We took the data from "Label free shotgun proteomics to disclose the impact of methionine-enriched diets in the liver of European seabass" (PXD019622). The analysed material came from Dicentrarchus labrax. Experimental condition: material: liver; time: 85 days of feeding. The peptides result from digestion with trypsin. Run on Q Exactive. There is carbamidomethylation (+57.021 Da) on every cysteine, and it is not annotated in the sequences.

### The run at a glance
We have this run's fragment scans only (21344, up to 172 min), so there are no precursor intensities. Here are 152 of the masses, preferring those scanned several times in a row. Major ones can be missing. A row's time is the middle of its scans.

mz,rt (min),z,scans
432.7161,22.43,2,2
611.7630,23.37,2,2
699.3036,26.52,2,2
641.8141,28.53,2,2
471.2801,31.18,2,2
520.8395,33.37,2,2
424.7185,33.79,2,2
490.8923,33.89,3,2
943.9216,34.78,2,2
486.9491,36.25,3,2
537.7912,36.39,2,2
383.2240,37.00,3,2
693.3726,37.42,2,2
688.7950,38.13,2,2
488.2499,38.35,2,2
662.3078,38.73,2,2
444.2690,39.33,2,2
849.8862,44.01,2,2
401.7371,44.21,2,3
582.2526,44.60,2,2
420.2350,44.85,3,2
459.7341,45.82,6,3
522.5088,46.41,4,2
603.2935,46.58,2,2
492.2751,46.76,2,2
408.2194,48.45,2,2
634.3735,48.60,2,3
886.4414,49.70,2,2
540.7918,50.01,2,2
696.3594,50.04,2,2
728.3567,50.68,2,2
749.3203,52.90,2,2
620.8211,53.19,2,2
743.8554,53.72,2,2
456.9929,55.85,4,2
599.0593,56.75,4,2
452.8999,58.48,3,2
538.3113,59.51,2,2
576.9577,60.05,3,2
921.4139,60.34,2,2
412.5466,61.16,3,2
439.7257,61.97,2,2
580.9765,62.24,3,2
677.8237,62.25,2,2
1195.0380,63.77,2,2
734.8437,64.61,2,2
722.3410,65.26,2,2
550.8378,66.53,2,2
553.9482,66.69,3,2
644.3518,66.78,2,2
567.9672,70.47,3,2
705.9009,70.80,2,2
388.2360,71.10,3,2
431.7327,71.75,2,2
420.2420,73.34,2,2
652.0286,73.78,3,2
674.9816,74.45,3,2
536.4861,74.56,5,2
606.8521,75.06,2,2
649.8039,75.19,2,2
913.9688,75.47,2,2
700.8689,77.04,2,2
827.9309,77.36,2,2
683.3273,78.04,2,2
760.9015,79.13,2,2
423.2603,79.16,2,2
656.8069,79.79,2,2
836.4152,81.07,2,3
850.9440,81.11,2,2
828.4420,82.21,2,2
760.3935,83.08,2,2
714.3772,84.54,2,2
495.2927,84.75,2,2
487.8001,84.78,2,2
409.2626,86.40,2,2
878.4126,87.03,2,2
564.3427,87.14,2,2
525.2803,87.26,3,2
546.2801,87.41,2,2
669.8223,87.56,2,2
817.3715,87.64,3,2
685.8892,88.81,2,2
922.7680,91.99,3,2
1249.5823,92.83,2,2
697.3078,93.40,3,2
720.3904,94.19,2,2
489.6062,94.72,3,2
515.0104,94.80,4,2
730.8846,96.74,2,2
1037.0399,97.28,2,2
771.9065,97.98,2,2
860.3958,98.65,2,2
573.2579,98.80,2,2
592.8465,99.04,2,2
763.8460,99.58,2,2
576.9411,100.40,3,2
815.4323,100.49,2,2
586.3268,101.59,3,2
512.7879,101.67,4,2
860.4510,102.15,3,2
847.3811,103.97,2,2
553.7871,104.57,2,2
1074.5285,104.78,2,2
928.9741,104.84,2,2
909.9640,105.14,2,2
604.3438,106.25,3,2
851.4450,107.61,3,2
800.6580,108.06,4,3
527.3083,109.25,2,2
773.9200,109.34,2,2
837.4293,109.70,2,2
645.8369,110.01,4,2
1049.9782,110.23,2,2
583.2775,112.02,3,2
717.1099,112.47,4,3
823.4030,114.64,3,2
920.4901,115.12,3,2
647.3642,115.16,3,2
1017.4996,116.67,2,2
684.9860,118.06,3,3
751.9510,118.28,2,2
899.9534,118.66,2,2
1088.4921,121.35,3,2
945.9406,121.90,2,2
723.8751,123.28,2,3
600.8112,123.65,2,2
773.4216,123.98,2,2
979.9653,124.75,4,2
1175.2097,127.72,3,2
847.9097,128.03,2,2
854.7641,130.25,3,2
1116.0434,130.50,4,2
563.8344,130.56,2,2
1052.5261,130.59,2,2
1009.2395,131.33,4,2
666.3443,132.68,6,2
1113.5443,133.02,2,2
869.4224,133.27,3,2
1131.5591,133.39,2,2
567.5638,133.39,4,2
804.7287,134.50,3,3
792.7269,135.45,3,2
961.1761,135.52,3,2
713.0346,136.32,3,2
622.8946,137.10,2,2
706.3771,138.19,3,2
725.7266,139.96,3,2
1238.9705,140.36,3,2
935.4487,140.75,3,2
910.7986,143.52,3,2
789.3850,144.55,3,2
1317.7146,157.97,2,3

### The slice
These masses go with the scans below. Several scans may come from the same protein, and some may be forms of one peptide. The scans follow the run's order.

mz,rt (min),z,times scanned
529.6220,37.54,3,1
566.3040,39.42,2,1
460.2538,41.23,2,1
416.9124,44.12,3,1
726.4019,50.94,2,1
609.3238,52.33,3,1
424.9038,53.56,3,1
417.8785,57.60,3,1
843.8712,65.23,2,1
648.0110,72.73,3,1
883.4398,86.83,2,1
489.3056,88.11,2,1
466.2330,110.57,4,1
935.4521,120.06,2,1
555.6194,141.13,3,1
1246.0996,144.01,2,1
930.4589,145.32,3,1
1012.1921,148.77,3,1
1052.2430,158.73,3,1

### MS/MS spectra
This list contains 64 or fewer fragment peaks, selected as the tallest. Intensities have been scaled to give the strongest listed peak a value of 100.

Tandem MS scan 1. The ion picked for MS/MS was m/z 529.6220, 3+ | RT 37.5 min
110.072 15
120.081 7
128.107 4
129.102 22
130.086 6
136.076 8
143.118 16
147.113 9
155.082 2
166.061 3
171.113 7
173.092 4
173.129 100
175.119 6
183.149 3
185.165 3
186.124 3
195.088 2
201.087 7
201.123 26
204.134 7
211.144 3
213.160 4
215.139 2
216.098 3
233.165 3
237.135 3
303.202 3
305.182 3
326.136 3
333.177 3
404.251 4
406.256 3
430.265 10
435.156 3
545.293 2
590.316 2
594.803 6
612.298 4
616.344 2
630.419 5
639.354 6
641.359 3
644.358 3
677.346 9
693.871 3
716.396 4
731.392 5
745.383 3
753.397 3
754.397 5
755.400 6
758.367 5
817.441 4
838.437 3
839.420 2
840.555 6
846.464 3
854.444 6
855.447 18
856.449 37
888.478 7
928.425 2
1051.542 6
Sequence: SLVVHGFAVSEKGEK 98%
Protein: Isoleucine--tRNA ligase, mitochondrial (iars2, A0A8C4GS66)
Labelled peaks:
110.072 15 imm H
120.081 7 imm F
128.107 4 ?
129.102 22 y1-18
130.086 6 y1-17
136.076 8 ?
143.118 16 ?
147.113 9 y1
155.082 2 ?
166.061 3 ?
171.113 7 ?
173.092 4 ?
173.129 100 a2
175.119 6 ?
183.149 3 ?
185.165 3 ?
186.124 3 ?
195.088 2 ?
201.087 7 ?
201.123 26 b2
204.134 7 ?
211.144 3 ?
213.160 4 ?
215.139 2 ?
216.098 3 ?
233.165 3 ?
237.135 3 ?
303.202 3 ?
305.182 3 ?
326.136 3 ?
333.177 3 y3
404.251 4 ?
406.256 3 ?
430.265 10 ?
435.156 3 ?
545.293 2 ?
590.316 2 y5
594.803 6 y11(2+)
612.298 4 ?
616.344 2 ?
630.419 5 ?
639.354 6 ?
641.359 3 ?
644.358 3 ?
677.346 9 y6
693.871 3 y13(2+)
716.396 4 ?
731.392 5 ?
745.383 3 ?
753.397 3 ?
754.397 5 ?
755.400 6 ?
758.367 5 ?
817.441 4 ?
838.437 3 ?
839.420 2 ?
840.555 6 ?
846.464 3 ?
854.444 6 ?
855.447 18 ?
856.449 37 ?
888.478 7 ?
928.425 2 ?
1051.542 6 y10

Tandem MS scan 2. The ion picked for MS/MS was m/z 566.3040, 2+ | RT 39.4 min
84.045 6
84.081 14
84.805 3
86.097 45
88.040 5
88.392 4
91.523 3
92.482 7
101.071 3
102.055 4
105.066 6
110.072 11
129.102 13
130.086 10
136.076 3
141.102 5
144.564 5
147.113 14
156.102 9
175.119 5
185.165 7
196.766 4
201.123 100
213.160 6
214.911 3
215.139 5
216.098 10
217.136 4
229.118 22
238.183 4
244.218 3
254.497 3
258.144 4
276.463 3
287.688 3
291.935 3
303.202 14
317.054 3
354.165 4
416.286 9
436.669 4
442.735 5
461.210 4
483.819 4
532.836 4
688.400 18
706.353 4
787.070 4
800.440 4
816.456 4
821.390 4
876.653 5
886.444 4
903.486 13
Sequence: DISQNSAIGVK 99%
Protein: 5'-3' exoribonuclease (xrn2, A0A8C4FAW2)
Labelled peaks:
84.045 6 imm Q-17
84.081 14 imm K-17
84.805 3 ?
86.097 45 imm L/I
88.040 5 a1
88.392 4 ?
91.523 3 ?
92.482 7 ?
101.071 3 imm Q
102.055 4 ?
105.066 6 ?
110.072 11 ?
129.102 13 y1-18
130.086 10 y1-17
136.076 3 ?
141.102 5 ?
144.564 5 ?
147.113 14 y1
156.102 9 ?
175.119 5 ?
185.165 7 ?
196.766 4 ?
201.123 100 a2
213.160 6 ?
214.911 3 ?
215.139 5 ?
216.098 10 internal SQ
217.136 4 ?
229.118 22 b2
238.183 4 ?
244.218 3 ?
254.497 3 ?
258.144 4 ?
276.463 3 ?
287.688 3 ?
291.935 3 ?
303.202 14 y3
317.054 3 ?
354.165 4 ?
416.286 9 y4
436.669 4 ?
442.735 5 ?
461.210 4 ?
483.819 4 ?
532.836 4 ?
688.400 18 y7
706.353 4 ?
787.070 4 ?
800.440 4 ?
816.456 4 y8
821.390 4 ?
876.653 5 ?
886.444 4 ?
903.486 13 y9

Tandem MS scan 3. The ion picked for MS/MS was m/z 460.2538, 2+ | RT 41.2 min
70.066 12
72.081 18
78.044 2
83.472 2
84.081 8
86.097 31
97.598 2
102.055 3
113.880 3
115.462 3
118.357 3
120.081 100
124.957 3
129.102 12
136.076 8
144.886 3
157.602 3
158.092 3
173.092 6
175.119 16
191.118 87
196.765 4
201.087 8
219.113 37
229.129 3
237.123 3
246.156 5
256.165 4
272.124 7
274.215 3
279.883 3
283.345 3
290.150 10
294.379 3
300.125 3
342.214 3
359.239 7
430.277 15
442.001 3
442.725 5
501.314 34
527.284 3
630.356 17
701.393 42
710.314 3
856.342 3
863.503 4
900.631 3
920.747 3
Sequence: AFAEAAIAR 99%
Protein: Isoleucine--tRNA ligase, mitochondrial (iars2, A0A8C4GS66)
Labelled peaks:
70.066 12 ?
72.081 18 ?
78.044 2 ?
83.472 2 ?
84.081 8 ?
86.097 31 imm L/I
97.598 2 ?
102.055 3 imm E
113.880 3 ?
115.462 3 ?
118.357 3 ?
120.081 100 imm F
124.957 3 ?
129.102 12 ?
136.076 8 ?
144.886 3 ?
157.602 3 ?
158.092 3 y1-17
173.092 6 internal AE-28
175.119 16 y1
191.118 87 a2
196.765 4 ?
201.087 8 internal AE
219.113 37 b2
229.129 3 y2-17
237.123 3 ?
246.156 5 y2
256.165 4 internal AAI
272.124 7 internal AEA
274.215 3 ?
279.883 3 ?
283.345 3 ?
290.150 10 b3
294.379 3 ?
300.125 3 ?
342.214 3 y3-17
359.239 7 y3
430.277 15 y4
442.001 3 ?
442.725 5 ?
501.314 34 y5
527.284 3 ?
630.356 17 y6
701.393 42 y7
710.314 3 ?
856.342 3 ?
863.503 4 ?
900.631 3 ?
920.747 3 ?

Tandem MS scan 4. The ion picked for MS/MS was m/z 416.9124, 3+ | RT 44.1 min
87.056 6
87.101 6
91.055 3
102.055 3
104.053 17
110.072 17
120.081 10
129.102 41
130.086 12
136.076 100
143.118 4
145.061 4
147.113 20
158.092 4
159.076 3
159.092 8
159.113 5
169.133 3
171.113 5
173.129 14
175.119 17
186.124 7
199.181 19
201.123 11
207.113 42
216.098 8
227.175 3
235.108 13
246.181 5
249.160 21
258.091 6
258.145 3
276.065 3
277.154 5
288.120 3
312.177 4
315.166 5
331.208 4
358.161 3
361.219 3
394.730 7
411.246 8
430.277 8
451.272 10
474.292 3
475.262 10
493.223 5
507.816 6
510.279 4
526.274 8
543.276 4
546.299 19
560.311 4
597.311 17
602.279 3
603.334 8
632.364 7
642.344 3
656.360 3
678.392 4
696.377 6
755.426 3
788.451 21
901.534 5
Sequence: AYLLGKEEVVK 99%
Protein: Protein ref(2)P (A0A8P4KS53)
Labelled peaks:
87.056 6 ?
87.101 6 ?
91.055 3 ?
102.055 3 imm E
104.053 17 ?
110.072 17 ?
120.081 10 ?
129.102 41 y1-18
130.086 12 y1-17
136.076 100 imm Y
143.118 4 internal LG-28
145.061 4 ?
147.113 20 y1
158.092 4 ?
159.076 3 ?
159.092 8 ?
159.113 5 ?
169.133 3 ?
171.113 5 internal LG
173.129 14 y3(2+)
175.119 17 ?
186.124 7 internal GK
199.181 19 internal LL-28
201.123 11 ?
207.113 42 a2
216.098 8 ?
227.175 3 internal LL
235.108 13 b2
246.181 5 y2
249.160 21 internal YL-28
258.091 6 ?
258.145 3 internal KE
276.065 3 ?
277.154 5 internal YL
288.120 3 ?
312.177 4 ?
315.166 5 ?
331.208 4 ?
358.161 3 internal EEV
361.219 3 ?
394.730 7 y7(2+)
411.246 8 ?
430.277 8 ?
451.272 10 y8(2+)
474.292 3 y4
475.262 10 ?
493.223 5 ?
507.816 6 y9(2+)
510.279 4 ?
526.274 8 ?
543.276 4 ?
546.299 19 ?
560.311 4 ?
597.311 17 ?
602.279 3 ?
603.334 8 y5
632.364 7 ?
642.344 3 ?
656.360 3 ?
678.392 4 ?
696.377 6 ?
755.426 3 ?
788.451 21 y7
901.534 5 y8
Likely co-fragmented peptide: TNVSEAVANSVR, 3+, precursor 416.22. Ions: 175.12: y1, 216.10: b2, 315.17: b3, 361.22: y3, 475.26: y4, 546.30: y5, 602.28: b6

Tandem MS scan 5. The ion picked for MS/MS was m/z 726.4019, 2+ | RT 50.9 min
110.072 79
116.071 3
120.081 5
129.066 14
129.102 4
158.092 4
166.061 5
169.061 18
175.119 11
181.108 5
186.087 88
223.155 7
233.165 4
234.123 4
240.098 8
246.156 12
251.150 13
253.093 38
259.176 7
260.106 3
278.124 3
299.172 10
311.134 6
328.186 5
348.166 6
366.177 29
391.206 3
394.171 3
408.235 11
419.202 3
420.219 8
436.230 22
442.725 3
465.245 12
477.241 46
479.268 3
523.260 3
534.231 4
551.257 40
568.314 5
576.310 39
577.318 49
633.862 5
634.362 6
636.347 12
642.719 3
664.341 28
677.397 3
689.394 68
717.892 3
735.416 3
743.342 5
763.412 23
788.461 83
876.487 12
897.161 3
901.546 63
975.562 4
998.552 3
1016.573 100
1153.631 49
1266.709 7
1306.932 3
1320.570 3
Sequence: GQIHDIVLVGGSTR 99%
Protein: Heat shock protein 8 (A0A8P4KLS4)
Labelled peaks:
110.072 79 imm H
116.071 3 ?
120.081 5 ?
129.066 14 ?
129.102 4 ?
158.092 4 a2
166.061 5 ?
169.061 18 b2-17
175.119 11 y1
181.108 5 ?
186.087 88 b2
223.155 7 internal IH-28
233.165 4 ?
234.123 4 ?
240.098 8 ?
246.156 12 ?
251.150 13 internal IH
253.093 38 internal HD
259.176 7 ?
260.106 3 ?
278.124 3 ?
299.172 10 b3
311.134 6 ?
328.186 5 internal DIV
348.166 6 ?
366.177 29 internal IHD
391.206 3 ?
394.171 3 ?
408.235 11 a4
419.202 3 b4-17
420.219 8 y4
436.230 22 b4
442.725 3 ?
465.245 12 internal HDIV
477.241 46 y5
479.268 3 ?
523.260 3 a5
534.231 4 b5-17
551.257 40 b5
568.314 5 y11-18(2+)
576.310 39 y6
577.318 49 y11(2+)
633.862 5 y12(2+)
634.362 6 y12(2+)+i
636.347 12 a6
642.719 3 ?
664.341 28 b6
677.397 3 ?
689.394 68 y7
717.892 3 precursor-17(2+)
735.416 3 a7
743.342 5 ?
763.412 23 b7
788.461 83 y8
876.487 12 b8
897.161 3 ?
901.546 63 y9
975.562 4 b9
998.552 3 ?
1016.573 100 y10
1153.631 49 y11
1266.709 7 y12
1306.932 3 ?
1320.570 3 ?

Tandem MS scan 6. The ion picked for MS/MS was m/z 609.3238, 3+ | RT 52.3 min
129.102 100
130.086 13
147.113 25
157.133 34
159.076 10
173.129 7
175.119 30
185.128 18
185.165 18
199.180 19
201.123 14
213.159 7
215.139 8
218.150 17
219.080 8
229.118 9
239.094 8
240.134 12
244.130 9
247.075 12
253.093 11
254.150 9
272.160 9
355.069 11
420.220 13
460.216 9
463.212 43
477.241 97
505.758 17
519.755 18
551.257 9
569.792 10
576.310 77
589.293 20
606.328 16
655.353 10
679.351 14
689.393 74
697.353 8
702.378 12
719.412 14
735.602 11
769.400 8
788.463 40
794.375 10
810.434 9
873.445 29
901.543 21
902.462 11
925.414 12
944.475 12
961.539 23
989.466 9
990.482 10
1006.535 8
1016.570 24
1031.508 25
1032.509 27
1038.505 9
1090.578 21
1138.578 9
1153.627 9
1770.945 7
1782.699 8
Against scan 5, the neutral mass is about 374.16 Da heavier. The peaks in common include scan 5's y4, y5, y6, y7, y8, y9, y10 and y11. Shifted by that mass: scan 5's b5 to 925.41 (b8 here), b6 to 1038.51 (b9 here).
Sequence: MDKGQIHDIVLVGGSTR 99%
Protein: Heat shock protein 8 (A0A8P4KLS4)
Labelled peaks:
129.102 100 ?
130.086 13 ?
147.113 25 ?
157.133 34 ?
159.076 10 ?
173.129 7 ?
175.119 30 y1
185.128 18 ?
185.165 18 internal IV-28
199.180 19 ?
201.123 14 internal DI-28
213.159 7 internal IV
215.139 8 ?
218.150 17 ?
219.080 8 a2
229.118 9 internal DI
239.094 8 ?
240.134 12 ?
244.130 9 internal DK
247.075 12 b2
253.093 11 internal HD
254.150 9 ?
272.160 9 ?
355.069 11 ?
420.220 13 y4
460.216 9 y5-17
463.212 43 b8(2+)
477.241 97 y5
505.758 17 ?
519.755 18 b9(2+)
551.257 9 ?
569.792 10 ?
576.310 77 y6
589.293 20 ?
606.328 16 ?
655.353 10 ?
679.351 14 ?
689.393 74 y7
697.353 8 ?
702.378 12 ?
719.412 14 ?
735.602 11 ?
769.400 8 ?
788.463 40 y8
794.375 10 ?
810.434 9 ?
873.445 29 ?
901.543 21 y9
902.462 11 ?
925.414 12 b8
944.475 12 ?
961.539 23 ?
989.466 9 ?
990.482 10 ?
1006.535 8 ?
1016.570 24 y10
1031.508 25 ?
1032.509 27 ?
1038.505 9 b9
1090.578 21 ?
1138.578 9 ?
1153.627 9 y11
1770.945 7 ?
1782.699 8 ?

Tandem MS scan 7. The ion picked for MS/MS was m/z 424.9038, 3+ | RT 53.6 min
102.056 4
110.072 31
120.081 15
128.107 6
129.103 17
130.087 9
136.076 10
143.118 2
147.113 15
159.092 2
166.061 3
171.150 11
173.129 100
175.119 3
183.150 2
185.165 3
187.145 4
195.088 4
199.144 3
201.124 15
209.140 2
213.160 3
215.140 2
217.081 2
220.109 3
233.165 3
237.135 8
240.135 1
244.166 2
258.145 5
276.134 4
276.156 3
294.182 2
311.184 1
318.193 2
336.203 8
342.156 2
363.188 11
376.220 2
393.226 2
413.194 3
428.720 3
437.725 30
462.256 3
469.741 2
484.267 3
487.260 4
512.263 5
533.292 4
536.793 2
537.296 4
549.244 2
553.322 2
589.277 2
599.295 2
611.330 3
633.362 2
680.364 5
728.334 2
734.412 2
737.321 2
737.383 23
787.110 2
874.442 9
Relative to scan 1, the neutral mass is about 314.15 Da lighter. The peaks in common include scan 1's b2 and y1. Shifted by that mass, divided by the ion's charge: scan 1's y5 to 276.16 (y2 here), y6 to 363.19 (y3 here), y10 to 737.38 (y7 here), y11(2+) to 437.73 (y8(2+) here), y13(2+) to 536.79 (y10(2+) here).
Sequence: SLVVHGFAVSEK 99%
Protein: Isoleucine--tRNA ligase, mitochondrial (iars2, A0A8C4GS66)
Labelled peaks:
102.056 4 imm E
110.072 31 imm H
120.081 15 imm F
128.107 6 ?
129.103 17 y1-18
130.087 9 y1-17
136.076 10 ?
143.118 2 ?
147.113 15 y1
159.092 2 ?
166.061 3 ?
171.150 11 internal VV-28
173.129 100 a2
175.119 3 ?
183.150 2 ?
185.165 3 internal LV-28
187.145 4 ?
195.088 4 internal HG
199.144 3 internal VV
201.124 15 b2
209.140 2 internal VH-28
213.160 3 internal LV
215.140 2 ?
217.081 2 internal SE
220.109 3 ?
233.165 3 ?
237.135 8 internal VH
240.135 1 ?
244.166 2 ?
258.145 5 y2-18
276.134 4 internal GFA
276.156 3 y2
294.182 2 ?
311.184 1 ?
318.193 2 ?
336.203 8 internal VVH
342.156 2 internal HGF
363.188 11 y3
376.220 2 ?
393.226 2 internal VVHG
413.194 3 internal HGFA
428.720 3 y8-18(2+)
437.725 30 y8(2+)
462.256 3 y4
469.741 2 ?
484.267 3 ?
487.260 4 y9(2+)
512.263 5 ?
533.292 4 y5
536.793 2 y10(2+)
537.296 4 ?
549.244 2 ?
553.322 2 ?
589.277 2 ?
599.295 2 ?
611.330 3 ?
633.362 2 ?
680.364 5 y6
728.334 2 ?
734.412 2 ?
737.321 2 ?
737.383 23 y7
787.110 2 ?
874.442 9 y8

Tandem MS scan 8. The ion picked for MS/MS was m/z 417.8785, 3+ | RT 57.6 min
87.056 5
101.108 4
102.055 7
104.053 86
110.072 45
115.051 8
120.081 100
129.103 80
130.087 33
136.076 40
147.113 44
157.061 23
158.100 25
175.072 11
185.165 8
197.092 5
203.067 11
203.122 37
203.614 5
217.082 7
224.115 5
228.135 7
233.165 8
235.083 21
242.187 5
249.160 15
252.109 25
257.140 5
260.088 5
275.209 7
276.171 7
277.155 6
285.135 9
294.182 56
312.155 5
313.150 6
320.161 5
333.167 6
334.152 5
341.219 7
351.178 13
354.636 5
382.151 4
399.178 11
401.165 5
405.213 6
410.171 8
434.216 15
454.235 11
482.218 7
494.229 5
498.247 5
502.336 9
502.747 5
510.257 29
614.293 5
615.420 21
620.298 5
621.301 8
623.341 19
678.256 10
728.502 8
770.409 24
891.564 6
Sequence: MVNHFISEFK 99%
Protein: a variant or close relative of Heat shock protein 8 (A0A8P4KLS4)
Labelled peaks:
87.056 5 imm N
101.108 4 imm K
102.055 7 imm E
104.053 86 imm M
110.072 45 imm H
115.051 8 ?
120.081 100 imm F
129.103 80 y1-18
130.087 33 y1-17
136.076 40 ?
147.113 44 y1
157.061 23 ?
158.100 25 ?
175.072 11 ?
185.165 8 ?
197.092 5 ?
203.067 11 ?
203.122 37 a2
203.614 5 ?
217.082 7 internal SE
224.115 5 internal NH-28
228.135 7 ?
233.165 8 ?
235.083 21 ?
242.187 5 ?
249.160 15 ?
252.109 25 internal NH
257.140 5 internal HF-28
260.088 5 ?
275.209 7 ?
276.171 7 y2-18
277.155 6 y2-17
285.135 9 internal HF
294.182 56 y2
312.155 5 ?
313.150 6 ?
320.161 5 ?
333.167 6 ?
334.152 5 ?
341.219 7 ?
351.178 13 internal VNH
354.636 5 ?
382.151 4 ?
399.178 11 internal NHF
401.165 5 ?
405.213 6 y3-18
410.171 8 ?
434.216 15 ?
454.235 11 y7(2+)
482.218 7 b4
494.229 5 ?
498.247 5 internal VNHF
502.336 9 ?
502.747 5 y8-17(2+)
510.257 29 y4
614.293 5 ?
615.420 21 ?
620.298 5 ?
621.301 8 ?
623.341 19 y5
678.256 10 ?
728.502 8 ?
770.409 24 y6
891.564 6 ?
Likely co-fragmented peptide: SDGVYIINLKK, 3+, precursor 417.24. Ions: 203.07: b2, 260.09: b3, 275.21: y2, 502.34: y4, 615.42: y5, 728.50: y6, 891.56: y7

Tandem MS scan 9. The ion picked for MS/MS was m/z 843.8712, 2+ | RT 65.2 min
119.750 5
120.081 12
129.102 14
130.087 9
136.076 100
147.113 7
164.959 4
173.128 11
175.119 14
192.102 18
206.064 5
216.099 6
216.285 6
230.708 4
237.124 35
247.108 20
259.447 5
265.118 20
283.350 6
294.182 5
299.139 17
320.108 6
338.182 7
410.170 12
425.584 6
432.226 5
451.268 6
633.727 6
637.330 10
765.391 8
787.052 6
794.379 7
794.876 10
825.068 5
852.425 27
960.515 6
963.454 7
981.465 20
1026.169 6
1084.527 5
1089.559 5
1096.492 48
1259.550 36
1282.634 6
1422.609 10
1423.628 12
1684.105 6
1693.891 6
Sequence: YTYYDESQGEIYR 99%
Protein: Protein MEMO1 (A0A8P4KI52)
Labelled peaks:
119.750 5 ?
120.081 12 ?
129.102 14 ?
130.087 9 ?
136.076 100 imm Y
147.113 7 ?
164.959 4 ?
173.128 11 ?
175.119 14 y1
192.102 18 ?
206.064 5 ?
216.099 6 internal SQ
216.285 6 ?
230.708 4 ?
237.124 35 a2
247.108 20 b2-18
259.447 5 ?
265.118 20 b2
283.350 6 ?
294.182 5 ?
299.139 17 ?
320.108 6 ?
338.182 7 y2
410.170 12 b3-18
425.584 6 ?
432.226 5 ?
451.268 6 y3
633.727 6 ?
637.330 10 y5
765.391 8 y6
787.052 6 ?
794.379 7 ?
794.876 10 ?
825.068 5 ?
852.425 27 y7
960.515 6 ?
963.454 7 y8-18
981.465 20 y8
1026.169 6 ?
1084.527 5 ?
1089.559 5 ?
1096.492 48 y9
1259.550 36 y10
1282.634 6 ?
1422.609 10 y11
1423.628 12 ?
1684.105 6 ?
1693.891 6 ?

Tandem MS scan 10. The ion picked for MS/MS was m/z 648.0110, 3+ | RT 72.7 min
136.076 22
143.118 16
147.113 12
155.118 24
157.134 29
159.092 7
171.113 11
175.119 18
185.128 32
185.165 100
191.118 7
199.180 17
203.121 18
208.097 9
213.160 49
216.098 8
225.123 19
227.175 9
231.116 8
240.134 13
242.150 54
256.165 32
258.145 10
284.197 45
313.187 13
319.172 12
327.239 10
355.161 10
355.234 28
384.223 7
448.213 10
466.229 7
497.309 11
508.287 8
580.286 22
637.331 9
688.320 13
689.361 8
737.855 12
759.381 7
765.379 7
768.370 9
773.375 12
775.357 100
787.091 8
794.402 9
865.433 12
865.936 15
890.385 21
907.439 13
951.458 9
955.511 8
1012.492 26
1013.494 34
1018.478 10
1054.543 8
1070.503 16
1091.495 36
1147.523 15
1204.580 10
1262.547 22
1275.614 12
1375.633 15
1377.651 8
Sequence: LVAIAVIDEKDPTEESGR 99%
Protein: protein disulfide-isomerase (LOC127369372, A0A8C4HFY3)
Labelled peaks:
136.076 22 ?
143.118 16 ?
147.113 12 ?
155.118 24 ?
157.134 29 ?
159.092 7 ?
171.113 11 ?
175.119 18 y1
185.128 32 ?
185.165 100 a2
191.118 7 ?
199.180 17 ?
203.121 18 ?
208.097 9 ?
213.160 49 b2
216.098 8 y4-17(2+)
225.123 19 ?
227.175 9 ?
231.116 8 ?
240.134 13 ?
242.150 54 ?
256.165 32 internal AIA
258.145 10 ?
284.197 45 b3
313.187 13 ?
319.172 12 y3
327.239 10 ?
355.161 10 ?
355.234 28 internal VAIA
384.223 7 ?
448.213 10 y4
466.229 7 ?
497.309 11 ?
508.287 8 ?
580.286 22 ?
637.331 9 ?
688.320 13 y12(2+)
689.361 8 ?
737.855 12 y13(2+)
759.381 7 ?
765.379 7 ?
768.370 9 ?
773.375 12 y14(2+)
775.357 100 y7
787.091 8 ?
794.402 9 ?
865.433 12 y16(2+)
865.936 15 y16(2+)+i
890.385 21 y8
907.439 13 ?
951.458 9 ?
955.511 8 ?
1012.492 26 ?
1013.494 34 ?
1018.478 10 y9
1054.543 8 ?
1070.503 16 ?
1091.495 36 ?
1147.523 15 y10
1204.580 10 ?
1262.547 22 y11
1275.614 12 ?
1375.633 15 y12
1377.651 8 ?

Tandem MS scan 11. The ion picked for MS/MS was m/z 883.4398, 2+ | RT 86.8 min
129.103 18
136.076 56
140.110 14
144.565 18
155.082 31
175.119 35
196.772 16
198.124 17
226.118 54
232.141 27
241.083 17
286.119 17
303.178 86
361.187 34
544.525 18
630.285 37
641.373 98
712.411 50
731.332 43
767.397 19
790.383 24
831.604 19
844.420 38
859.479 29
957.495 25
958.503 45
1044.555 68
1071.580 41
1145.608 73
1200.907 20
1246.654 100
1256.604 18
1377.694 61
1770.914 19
Sequence: GPAYMTTGQFAPQALGR 99%
Protein: 5'-3' exoribonuclease (xrn2, A0A8C4FAW2)
Labelled peaks:
129.103 18 ?
136.076 56 imm Y
140.110 14 ?
144.565 18 ?
155.082 31 b2
175.119 35 y1
196.772 16 ?
198.124 17 a3
226.118 54 b3
232.141 27 y2
241.083 17 ?
286.119 17 ?
303.178 86 ?
361.187 34 ?
544.525 18 ?
630.285 37 ?
641.373 98 y6
712.411 50 y7
731.332 43 ?
767.397 19 ?
790.383 24 ?
831.604 19 ?
844.420 38 ?
859.479 29 y8
957.495 25 ?
958.503 45 ?
1044.555 68 y10
1071.580 41 ?
1145.608 73 y11
1200.907 20 ?
1246.654 100 y12
1256.604 18 ?
1377.694 61 y13
1770.914 19 ?

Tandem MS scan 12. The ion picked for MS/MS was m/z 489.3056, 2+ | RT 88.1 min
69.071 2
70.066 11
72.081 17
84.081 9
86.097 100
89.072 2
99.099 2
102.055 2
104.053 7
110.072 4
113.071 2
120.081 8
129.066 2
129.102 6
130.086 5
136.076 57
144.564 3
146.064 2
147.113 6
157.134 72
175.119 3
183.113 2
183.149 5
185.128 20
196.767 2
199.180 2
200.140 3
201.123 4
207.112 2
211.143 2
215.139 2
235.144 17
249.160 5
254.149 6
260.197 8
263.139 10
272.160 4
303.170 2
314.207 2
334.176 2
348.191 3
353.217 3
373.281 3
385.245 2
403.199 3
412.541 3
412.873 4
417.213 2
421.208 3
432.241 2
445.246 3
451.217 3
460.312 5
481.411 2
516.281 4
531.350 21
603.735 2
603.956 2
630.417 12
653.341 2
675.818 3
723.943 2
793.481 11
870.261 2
Sequence: IAYSILGLK 85%
Protein: receptor protein-tyrosine kinase (epha2b, A0A8C4EFI4)
Labelled peaks:
69.071 2 ?
70.066 11 ?
72.081 17 ?
84.081 9 imm K-17
86.097 100 imm L/I
89.072 2 ?
99.099 2 ?
102.055 2 ?
104.053 7 ?
110.072 4 ?
113.071 2 ?
120.081 8 ?
129.066 2 ?
129.102 6 y1-18
130.086 5 y1-17
136.076 57 imm Y
144.564 3 ?
146.064 2 ?
147.113 6 y1
157.134 72 a2
175.119 3 ?
183.113 2 internal SI-18
183.149 5 ?
185.128 20 b2
196.767 2 ?
199.180 2 ?
200.140 3 ?
201.123 4 internal SI
207.112 2 ?
211.143 2 ?
215.139 2 ?
235.144 17 ?
249.160 5 ?
254.149 6 ?
260.197 8 y2
263.139 10 ?
272.160 4 ?
303.170 2 ?
314.207 2 internal SIL
334.176 2 ?
348.191 3 b3
353.217 3 ?
373.281 3 ?
385.245 2 ?
403.199 3 ?
412.541 3 ?
412.873 4 ?
417.213 2 b4-18
421.208 3 ?
432.241 2 ?
445.246 3 ?
451.217 3 ?
460.312 5 ?
481.411 2 ?
516.281 4 ?
531.350 21 ?
603.735 2 ?
603.956 2 ?
630.417 12 y6
653.341 2 ?
675.818 3 ?
723.943 2 ?
793.481 11 y7
870.261 2 ?

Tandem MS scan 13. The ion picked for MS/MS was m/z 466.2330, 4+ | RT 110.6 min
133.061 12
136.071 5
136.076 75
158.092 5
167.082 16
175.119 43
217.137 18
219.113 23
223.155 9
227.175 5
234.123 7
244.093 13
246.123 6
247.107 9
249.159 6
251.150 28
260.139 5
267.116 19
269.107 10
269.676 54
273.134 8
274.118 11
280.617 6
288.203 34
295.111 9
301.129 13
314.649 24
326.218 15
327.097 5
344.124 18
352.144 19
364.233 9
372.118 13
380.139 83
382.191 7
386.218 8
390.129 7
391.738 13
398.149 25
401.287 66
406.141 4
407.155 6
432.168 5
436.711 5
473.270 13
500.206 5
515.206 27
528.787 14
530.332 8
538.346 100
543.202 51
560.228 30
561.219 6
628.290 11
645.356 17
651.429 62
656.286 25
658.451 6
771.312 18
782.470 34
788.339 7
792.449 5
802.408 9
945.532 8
Sequence: EMHYIDQYMLHLLR 99%
Protein: Isoleucine--tRNA ligase, mitochondrial (iars2, A0A8C4GS66)
Labelled peaks:
133.061 12 ?
136.071 5 ?
136.076 75 imm Y
158.092 5 y1-17
167.082 16 ?
175.119 43 y1
217.137 18 ?
219.113 23 ?
223.155 9 internal LH-28
227.175 5 internal LL
234.123 7 ?
244.093 13 internal DQ
246.123 6 ?
247.107 9 ?
249.159 6 ?
251.150 28 internal LH
260.139 5 ?
267.116 19 internal YM-28
269.107 10 internal MH
269.676 54 y4(2+)
273.134 8 internal HY-28
274.118 11 ?
280.617 6 ?
288.203 34 y2
295.111 9 internal YM
301.129 13 internal HY
314.649 24 ?
326.218 15 y5(2+)
327.097 5 ?
344.124 18 ?
352.144 19 ?
364.233 9 internal LHL
372.118 13 ?
380.139 83 b3-18
382.191 7 internal MLH
386.218 8 ?
390.129 7 ?
391.738 13 y6(2+)
398.149 25 b3
401.287 66 y3
406.141 4 ?
407.155 6 internal DQY
432.168 5 internal MHY
436.711 5 ?
473.270 13 y7(2+)
500.206 5 ?
515.206 27 ?
528.787 14 y8-17(2+)
530.332 8 ?
538.346 100 y4
543.202 51 b4-18
560.228 30 ?
561.219 6 ?
628.290 11 ?
645.356 17 ?
651.429 62 y5
656.286 25 b5-18
658.451 6 ?
771.312 18 b6-18
782.470 34 y6
788.339 7 ?
792.449 5 ?
802.408 9 ?
945.532 8 y7

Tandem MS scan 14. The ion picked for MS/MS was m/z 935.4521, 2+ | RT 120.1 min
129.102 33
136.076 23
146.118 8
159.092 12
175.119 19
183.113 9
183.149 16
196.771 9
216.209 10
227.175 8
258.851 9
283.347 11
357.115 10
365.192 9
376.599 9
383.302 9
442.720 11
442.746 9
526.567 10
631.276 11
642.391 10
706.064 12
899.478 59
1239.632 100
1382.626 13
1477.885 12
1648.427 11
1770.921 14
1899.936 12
Sequence: AGMELEPGWPCSGPLLR 90%
Protein: alpha-1,2-Mannosidase (edem2, A0A8P4GLZ9)
Labelled peaks:
129.102 33 ?
136.076 23 ?
146.118 8 ?
159.092 12 imm W
175.119 19 y1
183.113 9 ?
183.149 16 ?
196.771 9 ?
216.209 10 ?
227.175 8 internal LL
258.851 9 ?
283.347 11 ?
357.115 10 ?
365.192 9 ?
376.599 9 ?
383.302 9 ?
442.720 11 ?
442.746 9 ?
526.567 10 ?
631.276 11 b6
642.391 10 y6
706.064 12 ?
899.478 59 y8
1239.632 100 y11
1382.626 13 ?
1477.885 12 ?
1648.427 11 ?
1770.921 14 ?
1899.936 12 ?

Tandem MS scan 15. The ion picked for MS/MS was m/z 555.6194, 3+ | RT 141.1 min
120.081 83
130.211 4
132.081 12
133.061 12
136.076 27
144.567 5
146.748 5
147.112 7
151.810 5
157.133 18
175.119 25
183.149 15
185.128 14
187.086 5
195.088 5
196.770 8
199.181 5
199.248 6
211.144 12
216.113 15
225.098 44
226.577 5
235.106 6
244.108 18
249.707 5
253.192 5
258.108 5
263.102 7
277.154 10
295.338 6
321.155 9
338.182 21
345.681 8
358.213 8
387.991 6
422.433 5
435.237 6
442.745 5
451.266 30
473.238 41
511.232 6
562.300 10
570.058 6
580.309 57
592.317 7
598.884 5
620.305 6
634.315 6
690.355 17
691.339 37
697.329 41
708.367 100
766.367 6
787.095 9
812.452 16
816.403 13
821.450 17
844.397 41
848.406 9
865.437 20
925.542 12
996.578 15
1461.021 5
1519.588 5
Sequence: SHPLFDFIQELYR 99%
Protein: 5'-3' exoribonuclease (xrn2, A0A8C4FAW2)
Labelled peaks:
120.081 83 imm F
130.211 4 ?
132.081 12 ?
133.061 12 ?
136.076 27 imm Y
144.567 5 ?
146.748 5 ?
147.112 7 ?
151.810 5 ?
157.133 18 ?
175.119 25 y1
183.149 15 internal PL-28
185.128 14 ?
187.086 5 ?
195.088 5 ?
196.770 8 ?
199.181 5 ?
199.248 6 ?
211.144 12 internal PL
216.113 15 ?
225.098 44 b2
226.577 5 ?
235.106 6 internal FD-28
244.108 18 ?
249.707 5 ?
253.192 5 ?
258.108 5 internal QE
263.102 7 internal FD
277.154 10 internal LY
295.338 6 ?
321.155 9 y2-17
338.182 21 y2
345.681 8 y5-18(2+)
358.213 8 internal PLF
387.991 6 ?
422.433 5 ?
435.237 6 b4
442.745 5 ?
451.266 30 y3
473.238 41 internal PLFD
511.232 6 ?
562.300 10 y4-18
570.058 6 ?
580.309 57 y4
592.317 7 ?
598.884 5 ?
620.305 6 internal PLFDF
634.315 6 ?
690.355 17 y5-18
691.339 37 y5-17
697.329 41 b6
708.367 100 y5
766.367 6 ?
787.095 9 ?
812.452 16 ?
816.403 13 a7
821.450 17 y6
844.397 41 b7
848.406 9 ?
865.437 20 ?
925.542 12 ?
996.578 15 ?
1461.021 5 ?
1519.588 5 ?

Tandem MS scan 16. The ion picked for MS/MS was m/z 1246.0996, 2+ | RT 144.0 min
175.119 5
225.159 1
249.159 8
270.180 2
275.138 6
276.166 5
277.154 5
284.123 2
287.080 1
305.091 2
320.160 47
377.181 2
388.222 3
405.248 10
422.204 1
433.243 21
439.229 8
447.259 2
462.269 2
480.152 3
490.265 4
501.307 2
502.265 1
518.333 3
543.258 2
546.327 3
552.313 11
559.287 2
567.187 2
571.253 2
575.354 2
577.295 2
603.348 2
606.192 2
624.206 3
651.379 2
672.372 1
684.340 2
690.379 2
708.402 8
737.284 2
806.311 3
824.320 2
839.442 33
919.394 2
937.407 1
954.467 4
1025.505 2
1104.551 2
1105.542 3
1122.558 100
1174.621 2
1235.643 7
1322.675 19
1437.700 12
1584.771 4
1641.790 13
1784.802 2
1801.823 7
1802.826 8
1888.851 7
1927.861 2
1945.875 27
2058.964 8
Sequence: GVYIIGSCGFDSIPADMGVLYTR 99%
Protein: Saccharopine dehydrogenase-like oxidoreductase (LOC127351551, A0A8C4GH44)
Labelled peaks:
175.119 5 y1
225.159 1 ?
249.159 8 internal YI-28
270.180 2 internal GVL
275.138 6 ?
276.166 5 y2
277.154 5 internal YI
284.123 2 internal PAD
287.080 1 internal GSC-18
305.091 2 internal GSC
320.160 47 b3
377.181 2 ?
388.222 3 ?
405.248 10 a4
422.204 1 y3-17
433.243 21 b4
439.229 8 y3
447.259 2 internal YIIG
462.269 2 ?
480.152 3 internal CGFD
490.265 4 ?
501.307 2 ?
502.265 1 ?
518.333 3 a5
543.258 2 ?
546.327 3 b5
552.313 11 y4
559.287 2 ?
567.187 2 ?
571.253 2 internal PADMGV
575.354 2 a6
577.295 2 ?
603.348 2 b6
606.192 2 ?
624.206 3 ?
651.379 2 y5
672.372 1 b7-18
684.340 2 ?
690.379 2 b7
708.402 8 y6
737.284 2 ?
806.311 3 ?
824.320 2 ?
839.442 33 y7
919.394 2 ?
937.407 1 ?
954.467 4 y8
1025.505 2 y9
1104.551 2 y10-18
1105.542 3 ?
1122.558 100 y10
1174.621 2 ?
1235.643 7 y11
1322.675 19 y12
1437.700 12 y13
1584.771 4 y14
1641.790 13 y15
1784.802 2 y16-17
1801.823 7 y16
1802.826 8 y16+i
1888.851 7 y17
1927.861 2 y18-18
1945.875 27 y18
2058.964 8 y19

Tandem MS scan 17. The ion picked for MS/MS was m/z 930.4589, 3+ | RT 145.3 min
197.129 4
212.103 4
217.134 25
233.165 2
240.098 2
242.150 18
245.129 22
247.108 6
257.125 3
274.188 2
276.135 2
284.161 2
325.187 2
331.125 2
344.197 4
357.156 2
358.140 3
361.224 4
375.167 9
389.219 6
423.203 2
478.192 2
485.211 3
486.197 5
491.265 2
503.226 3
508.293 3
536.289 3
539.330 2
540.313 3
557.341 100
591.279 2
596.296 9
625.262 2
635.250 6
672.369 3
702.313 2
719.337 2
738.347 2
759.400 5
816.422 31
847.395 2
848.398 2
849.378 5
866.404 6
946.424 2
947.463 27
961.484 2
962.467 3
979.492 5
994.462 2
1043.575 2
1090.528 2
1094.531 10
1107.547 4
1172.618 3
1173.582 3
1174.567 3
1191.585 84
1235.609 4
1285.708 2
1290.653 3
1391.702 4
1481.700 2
Sequence: GALFFSNEIQQYTVPFMGSDPSVVR 99%
Protein: Saccharopine dehydrogenase-like oxidoreductase (LOC127351551, A0A8C4GH44)
Labelled peaks:
197.129 4 internal VP
212.103 4 ?
217.134 25 internal PF-28
233.165 2 ?
240.098 2 ?
242.150 18 b3
245.129 22 internal PF
247.108 6 ?
257.125 3 internal QQ
274.188 2 y2
276.135 2 ?
284.161 2 internal PSV
325.187 2 ?
331.125 2 internal SNE
344.197 4 internal VPF
357.156 2 ?
358.140 3 ?
361.224 4 a4
375.167 9 ?
389.219 6 b4
423.203 2 ?
478.192 2 internal FSNE
485.211 3 ?
486.197 5 ?
491.265 2 ?
503.226 3 ?
508.293 3 a5
536.289 3 b5
539.330 2 y5-18
540.313 3 y5-17
557.341 100 y5
591.279 2 ?
596.296 9 y11(2+)
625.262 2 ?
635.250 6 internal PFMGSD
672.369 3 y6
702.313 2 ?
719.337 2 ?
738.347 2 ?
759.400 5 y7
816.422 31 y8
847.395 2 ?
848.398 2 b8-18
849.378 5 b8-17
866.404 6 b8
946.424 2 ?
947.463 27 y9
961.484 2 b9-18
962.467 3 ?
979.492 5 b9
994.462 2 ?
1043.575 2 ?
1090.528 2 b10-17
1094.531 10 y10
1107.547 4 b10
1172.618 3 ?
1173.582 3 y11-18
1174.567 3 y11-17
1191.585 84 y11
1235.609 4 b11
1285.708 2 ?
1290.653 3 y12
1391.702 4 y13
1481.700 2 b13-18

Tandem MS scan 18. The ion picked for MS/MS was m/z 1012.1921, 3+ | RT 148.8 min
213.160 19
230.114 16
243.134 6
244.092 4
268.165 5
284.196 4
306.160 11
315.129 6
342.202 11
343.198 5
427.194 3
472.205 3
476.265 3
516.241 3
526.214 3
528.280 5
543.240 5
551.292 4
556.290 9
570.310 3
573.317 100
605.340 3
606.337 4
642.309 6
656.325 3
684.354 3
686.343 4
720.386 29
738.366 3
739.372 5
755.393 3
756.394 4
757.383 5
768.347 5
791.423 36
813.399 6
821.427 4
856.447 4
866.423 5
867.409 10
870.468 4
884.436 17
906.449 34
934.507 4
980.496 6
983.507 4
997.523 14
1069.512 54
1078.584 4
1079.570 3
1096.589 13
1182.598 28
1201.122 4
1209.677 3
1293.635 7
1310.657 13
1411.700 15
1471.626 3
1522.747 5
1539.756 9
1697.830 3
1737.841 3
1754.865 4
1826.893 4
Sequence: VLELDNEAIVLAGSAQTQLYDAFPGLMR 99%
Protein: Cytochrome P450 2J2 (A0A8C4HJK8)
Labelled peaks:
213.160 19 b2
230.114 16 internal QT
243.134 6 internal LE
244.092 4 internal NE
268.165 5 internal PGL
284.196 4 internal AIV
306.160 11 y2
315.129 6 internal NEA
342.202 11 b3
343.198 5 internal TQL
427.194 3 ?
472.205 3 internal ELDN
476.265 3 y4
516.241 3 ?
526.214 3 ?
528.280 5 ?
543.240 5 ?
551.292 4 ?
556.290 9 y5-17
570.310 3 b5
573.317 100 y5
605.340 3 ?
606.337 4 ?
642.309 6 ?
656.325 3 ?
684.354 3 b6
686.343 4 ?
720.386 29 y6
738.366 3 ?
739.372 5 ?
755.393 3 ?
756.394 4 ?
757.383 5 ?
768.347 5 ?
791.423 36 y7
813.399 6 b7
821.427 4 ?
856.447 4 a8
866.423 5 b8-18
867.409 10 b8-17
870.468 4 ?
884.436 17 b8
906.449 34 y8
934.507 4 ?
980.496 6 b9-17
983.507 4 ?
997.523 14 b9
1069.512 54 y9
1078.584 4 b10-18
1079.570 3 b10-17
1096.589 13 b10
1182.598 28 y10
1201.122 4 ?
1209.677 3 b11
1293.635 7 y11-17
1310.657 13 y11
1411.700 15 y12
1471.626 3 ?
1522.747 5 y13-17
1539.756 9 y13
1697.830 3 y15
1737.841 3 y16-17
1754.865 4 y16
1826.893 4 ?

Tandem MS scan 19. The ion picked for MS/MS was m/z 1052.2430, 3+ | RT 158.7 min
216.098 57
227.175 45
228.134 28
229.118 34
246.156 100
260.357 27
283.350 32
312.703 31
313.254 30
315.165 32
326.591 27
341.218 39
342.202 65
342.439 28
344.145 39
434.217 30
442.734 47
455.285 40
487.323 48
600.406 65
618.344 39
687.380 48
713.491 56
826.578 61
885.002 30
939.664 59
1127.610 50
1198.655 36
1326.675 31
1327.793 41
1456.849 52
Sequence: LLDIITEEGSSDGGIVVEDCLLLLLNLLK 90%
Protein: General vesicular transport factor p115 (uso1, A0A8C4F614)
Labelled peaks:
216.098 57 ?
227.175 45 b2
228.134 28 internal GGI
229.118 34 ?
246.156 100 ?
260.357 27 ?
283.350 32 ?
312.703 31 ?
313.254 30 ?
315.165 32 ?
326.591 27 ?
341.218 39 internal LLN
342.202 65 b3
342.439 28 ?
344.145 39 internal VED
434.217 30 ?
442.734 47 ?
455.285 40 b4
487.323 48 y4
600.406 65 y5
618.344 39 ?
687.380 48 ?
713.491 56 y6
826.578 61 y7
885.002 30 ?
939.664 59 y8
1127.610 50 ?
1198.655 36 ?
1326.675 31 ?
1327.793 41 y11
1456.849 52 y12

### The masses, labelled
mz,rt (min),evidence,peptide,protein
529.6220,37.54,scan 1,SLVVHGFAVSEKGEK,iars2
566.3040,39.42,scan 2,DISQNSAIGVK,xrn2
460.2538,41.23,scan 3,AFAEAAIAR,iars2
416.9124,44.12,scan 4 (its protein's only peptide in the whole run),AYLLGKEEVVK,Protein ref(2)P (A0A8P4KS53) (rests on one peptide)
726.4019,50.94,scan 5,GQIHDIVLVGGSTR,Heat shock protein 8 (A0A8P4KLS4)
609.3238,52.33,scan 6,MDKGQIHDIVLVGGSTR,Heat shock protein 8 (A0A8P4KLS4)
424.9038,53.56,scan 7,SLVVHGFAVSEK,iars2
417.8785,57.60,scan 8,MVNHFISEFK,a variant or close relative of Heat shock protein 8 (A0A8P4KLS4)
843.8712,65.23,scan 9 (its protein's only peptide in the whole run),YTYYDESQGEIYR,Protein MEMO1 (A0A8P4KI52) (rests on one peptide)
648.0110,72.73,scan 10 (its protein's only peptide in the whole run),LVAIAVIDEKDPTEESGR,protein disulfide-isomerase (A0A8C4HFY3) (rests on one peptide)
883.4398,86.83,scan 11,GPAYMTTGQFAPQALGR,xrn2
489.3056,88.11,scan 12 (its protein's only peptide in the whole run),IAYSILGLK,epha2b (rests on one peptide)
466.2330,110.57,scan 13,EMHYIDQYMLHLLR,iars2
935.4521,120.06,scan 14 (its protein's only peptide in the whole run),AGMELEPGWPCSGPLLR,edem2 (rests on one peptide)
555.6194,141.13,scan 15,SHPLFDFIQELYR,xrn2
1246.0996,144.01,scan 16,GVYIIGSCGFDSIPADMGVLYTR,Saccharopine dehydrogenase-like oxidoreductase (A0A8C4GH44)
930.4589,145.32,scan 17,GALFFSNEIQQYTVPFMGSDPSVVR,Saccharopine dehydrogenase-like oxidoreductase (A0A8C4GH44)
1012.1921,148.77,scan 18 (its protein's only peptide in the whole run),VLELDNEAIVLAGSAQTQLYDAFPGLMR,Cytochrome P450 2J2 (A0A8C4HJK8) (rests on one peptide)
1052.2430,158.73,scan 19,LLDIITEEGSSDGGIVVEDCLLLLLNLLK,uso1

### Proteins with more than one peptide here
- Scans 1, 3, 7 and 13: 4 peptides of Isoleucine--tRNA ligase, mitochondrial (iars2, A0A8C4GS66). These scans cover residues 186-194, 677-691 and 777-790 of its 1039 residues.
- Scans 2, 11 and 15: 3 peptides of 5'-3' exoribonuclease (xrn2, A0A8C4FAW2). These scans cover residues 431-447, 700-712 and 755-765 of its 971 residues.
- Scans 5, 6 and 8: 3 peptides of Heat shock protein 8 (A0A8P4KLS4) or of its close relatives.
- Scans 16 and 17: 2 peptides of Saccharopine dehydrogenase-like oxidoreductase (LOC127351551, A0A8C4GH44). These scans cover residues 148-170 and 236-260 of its 427 residues.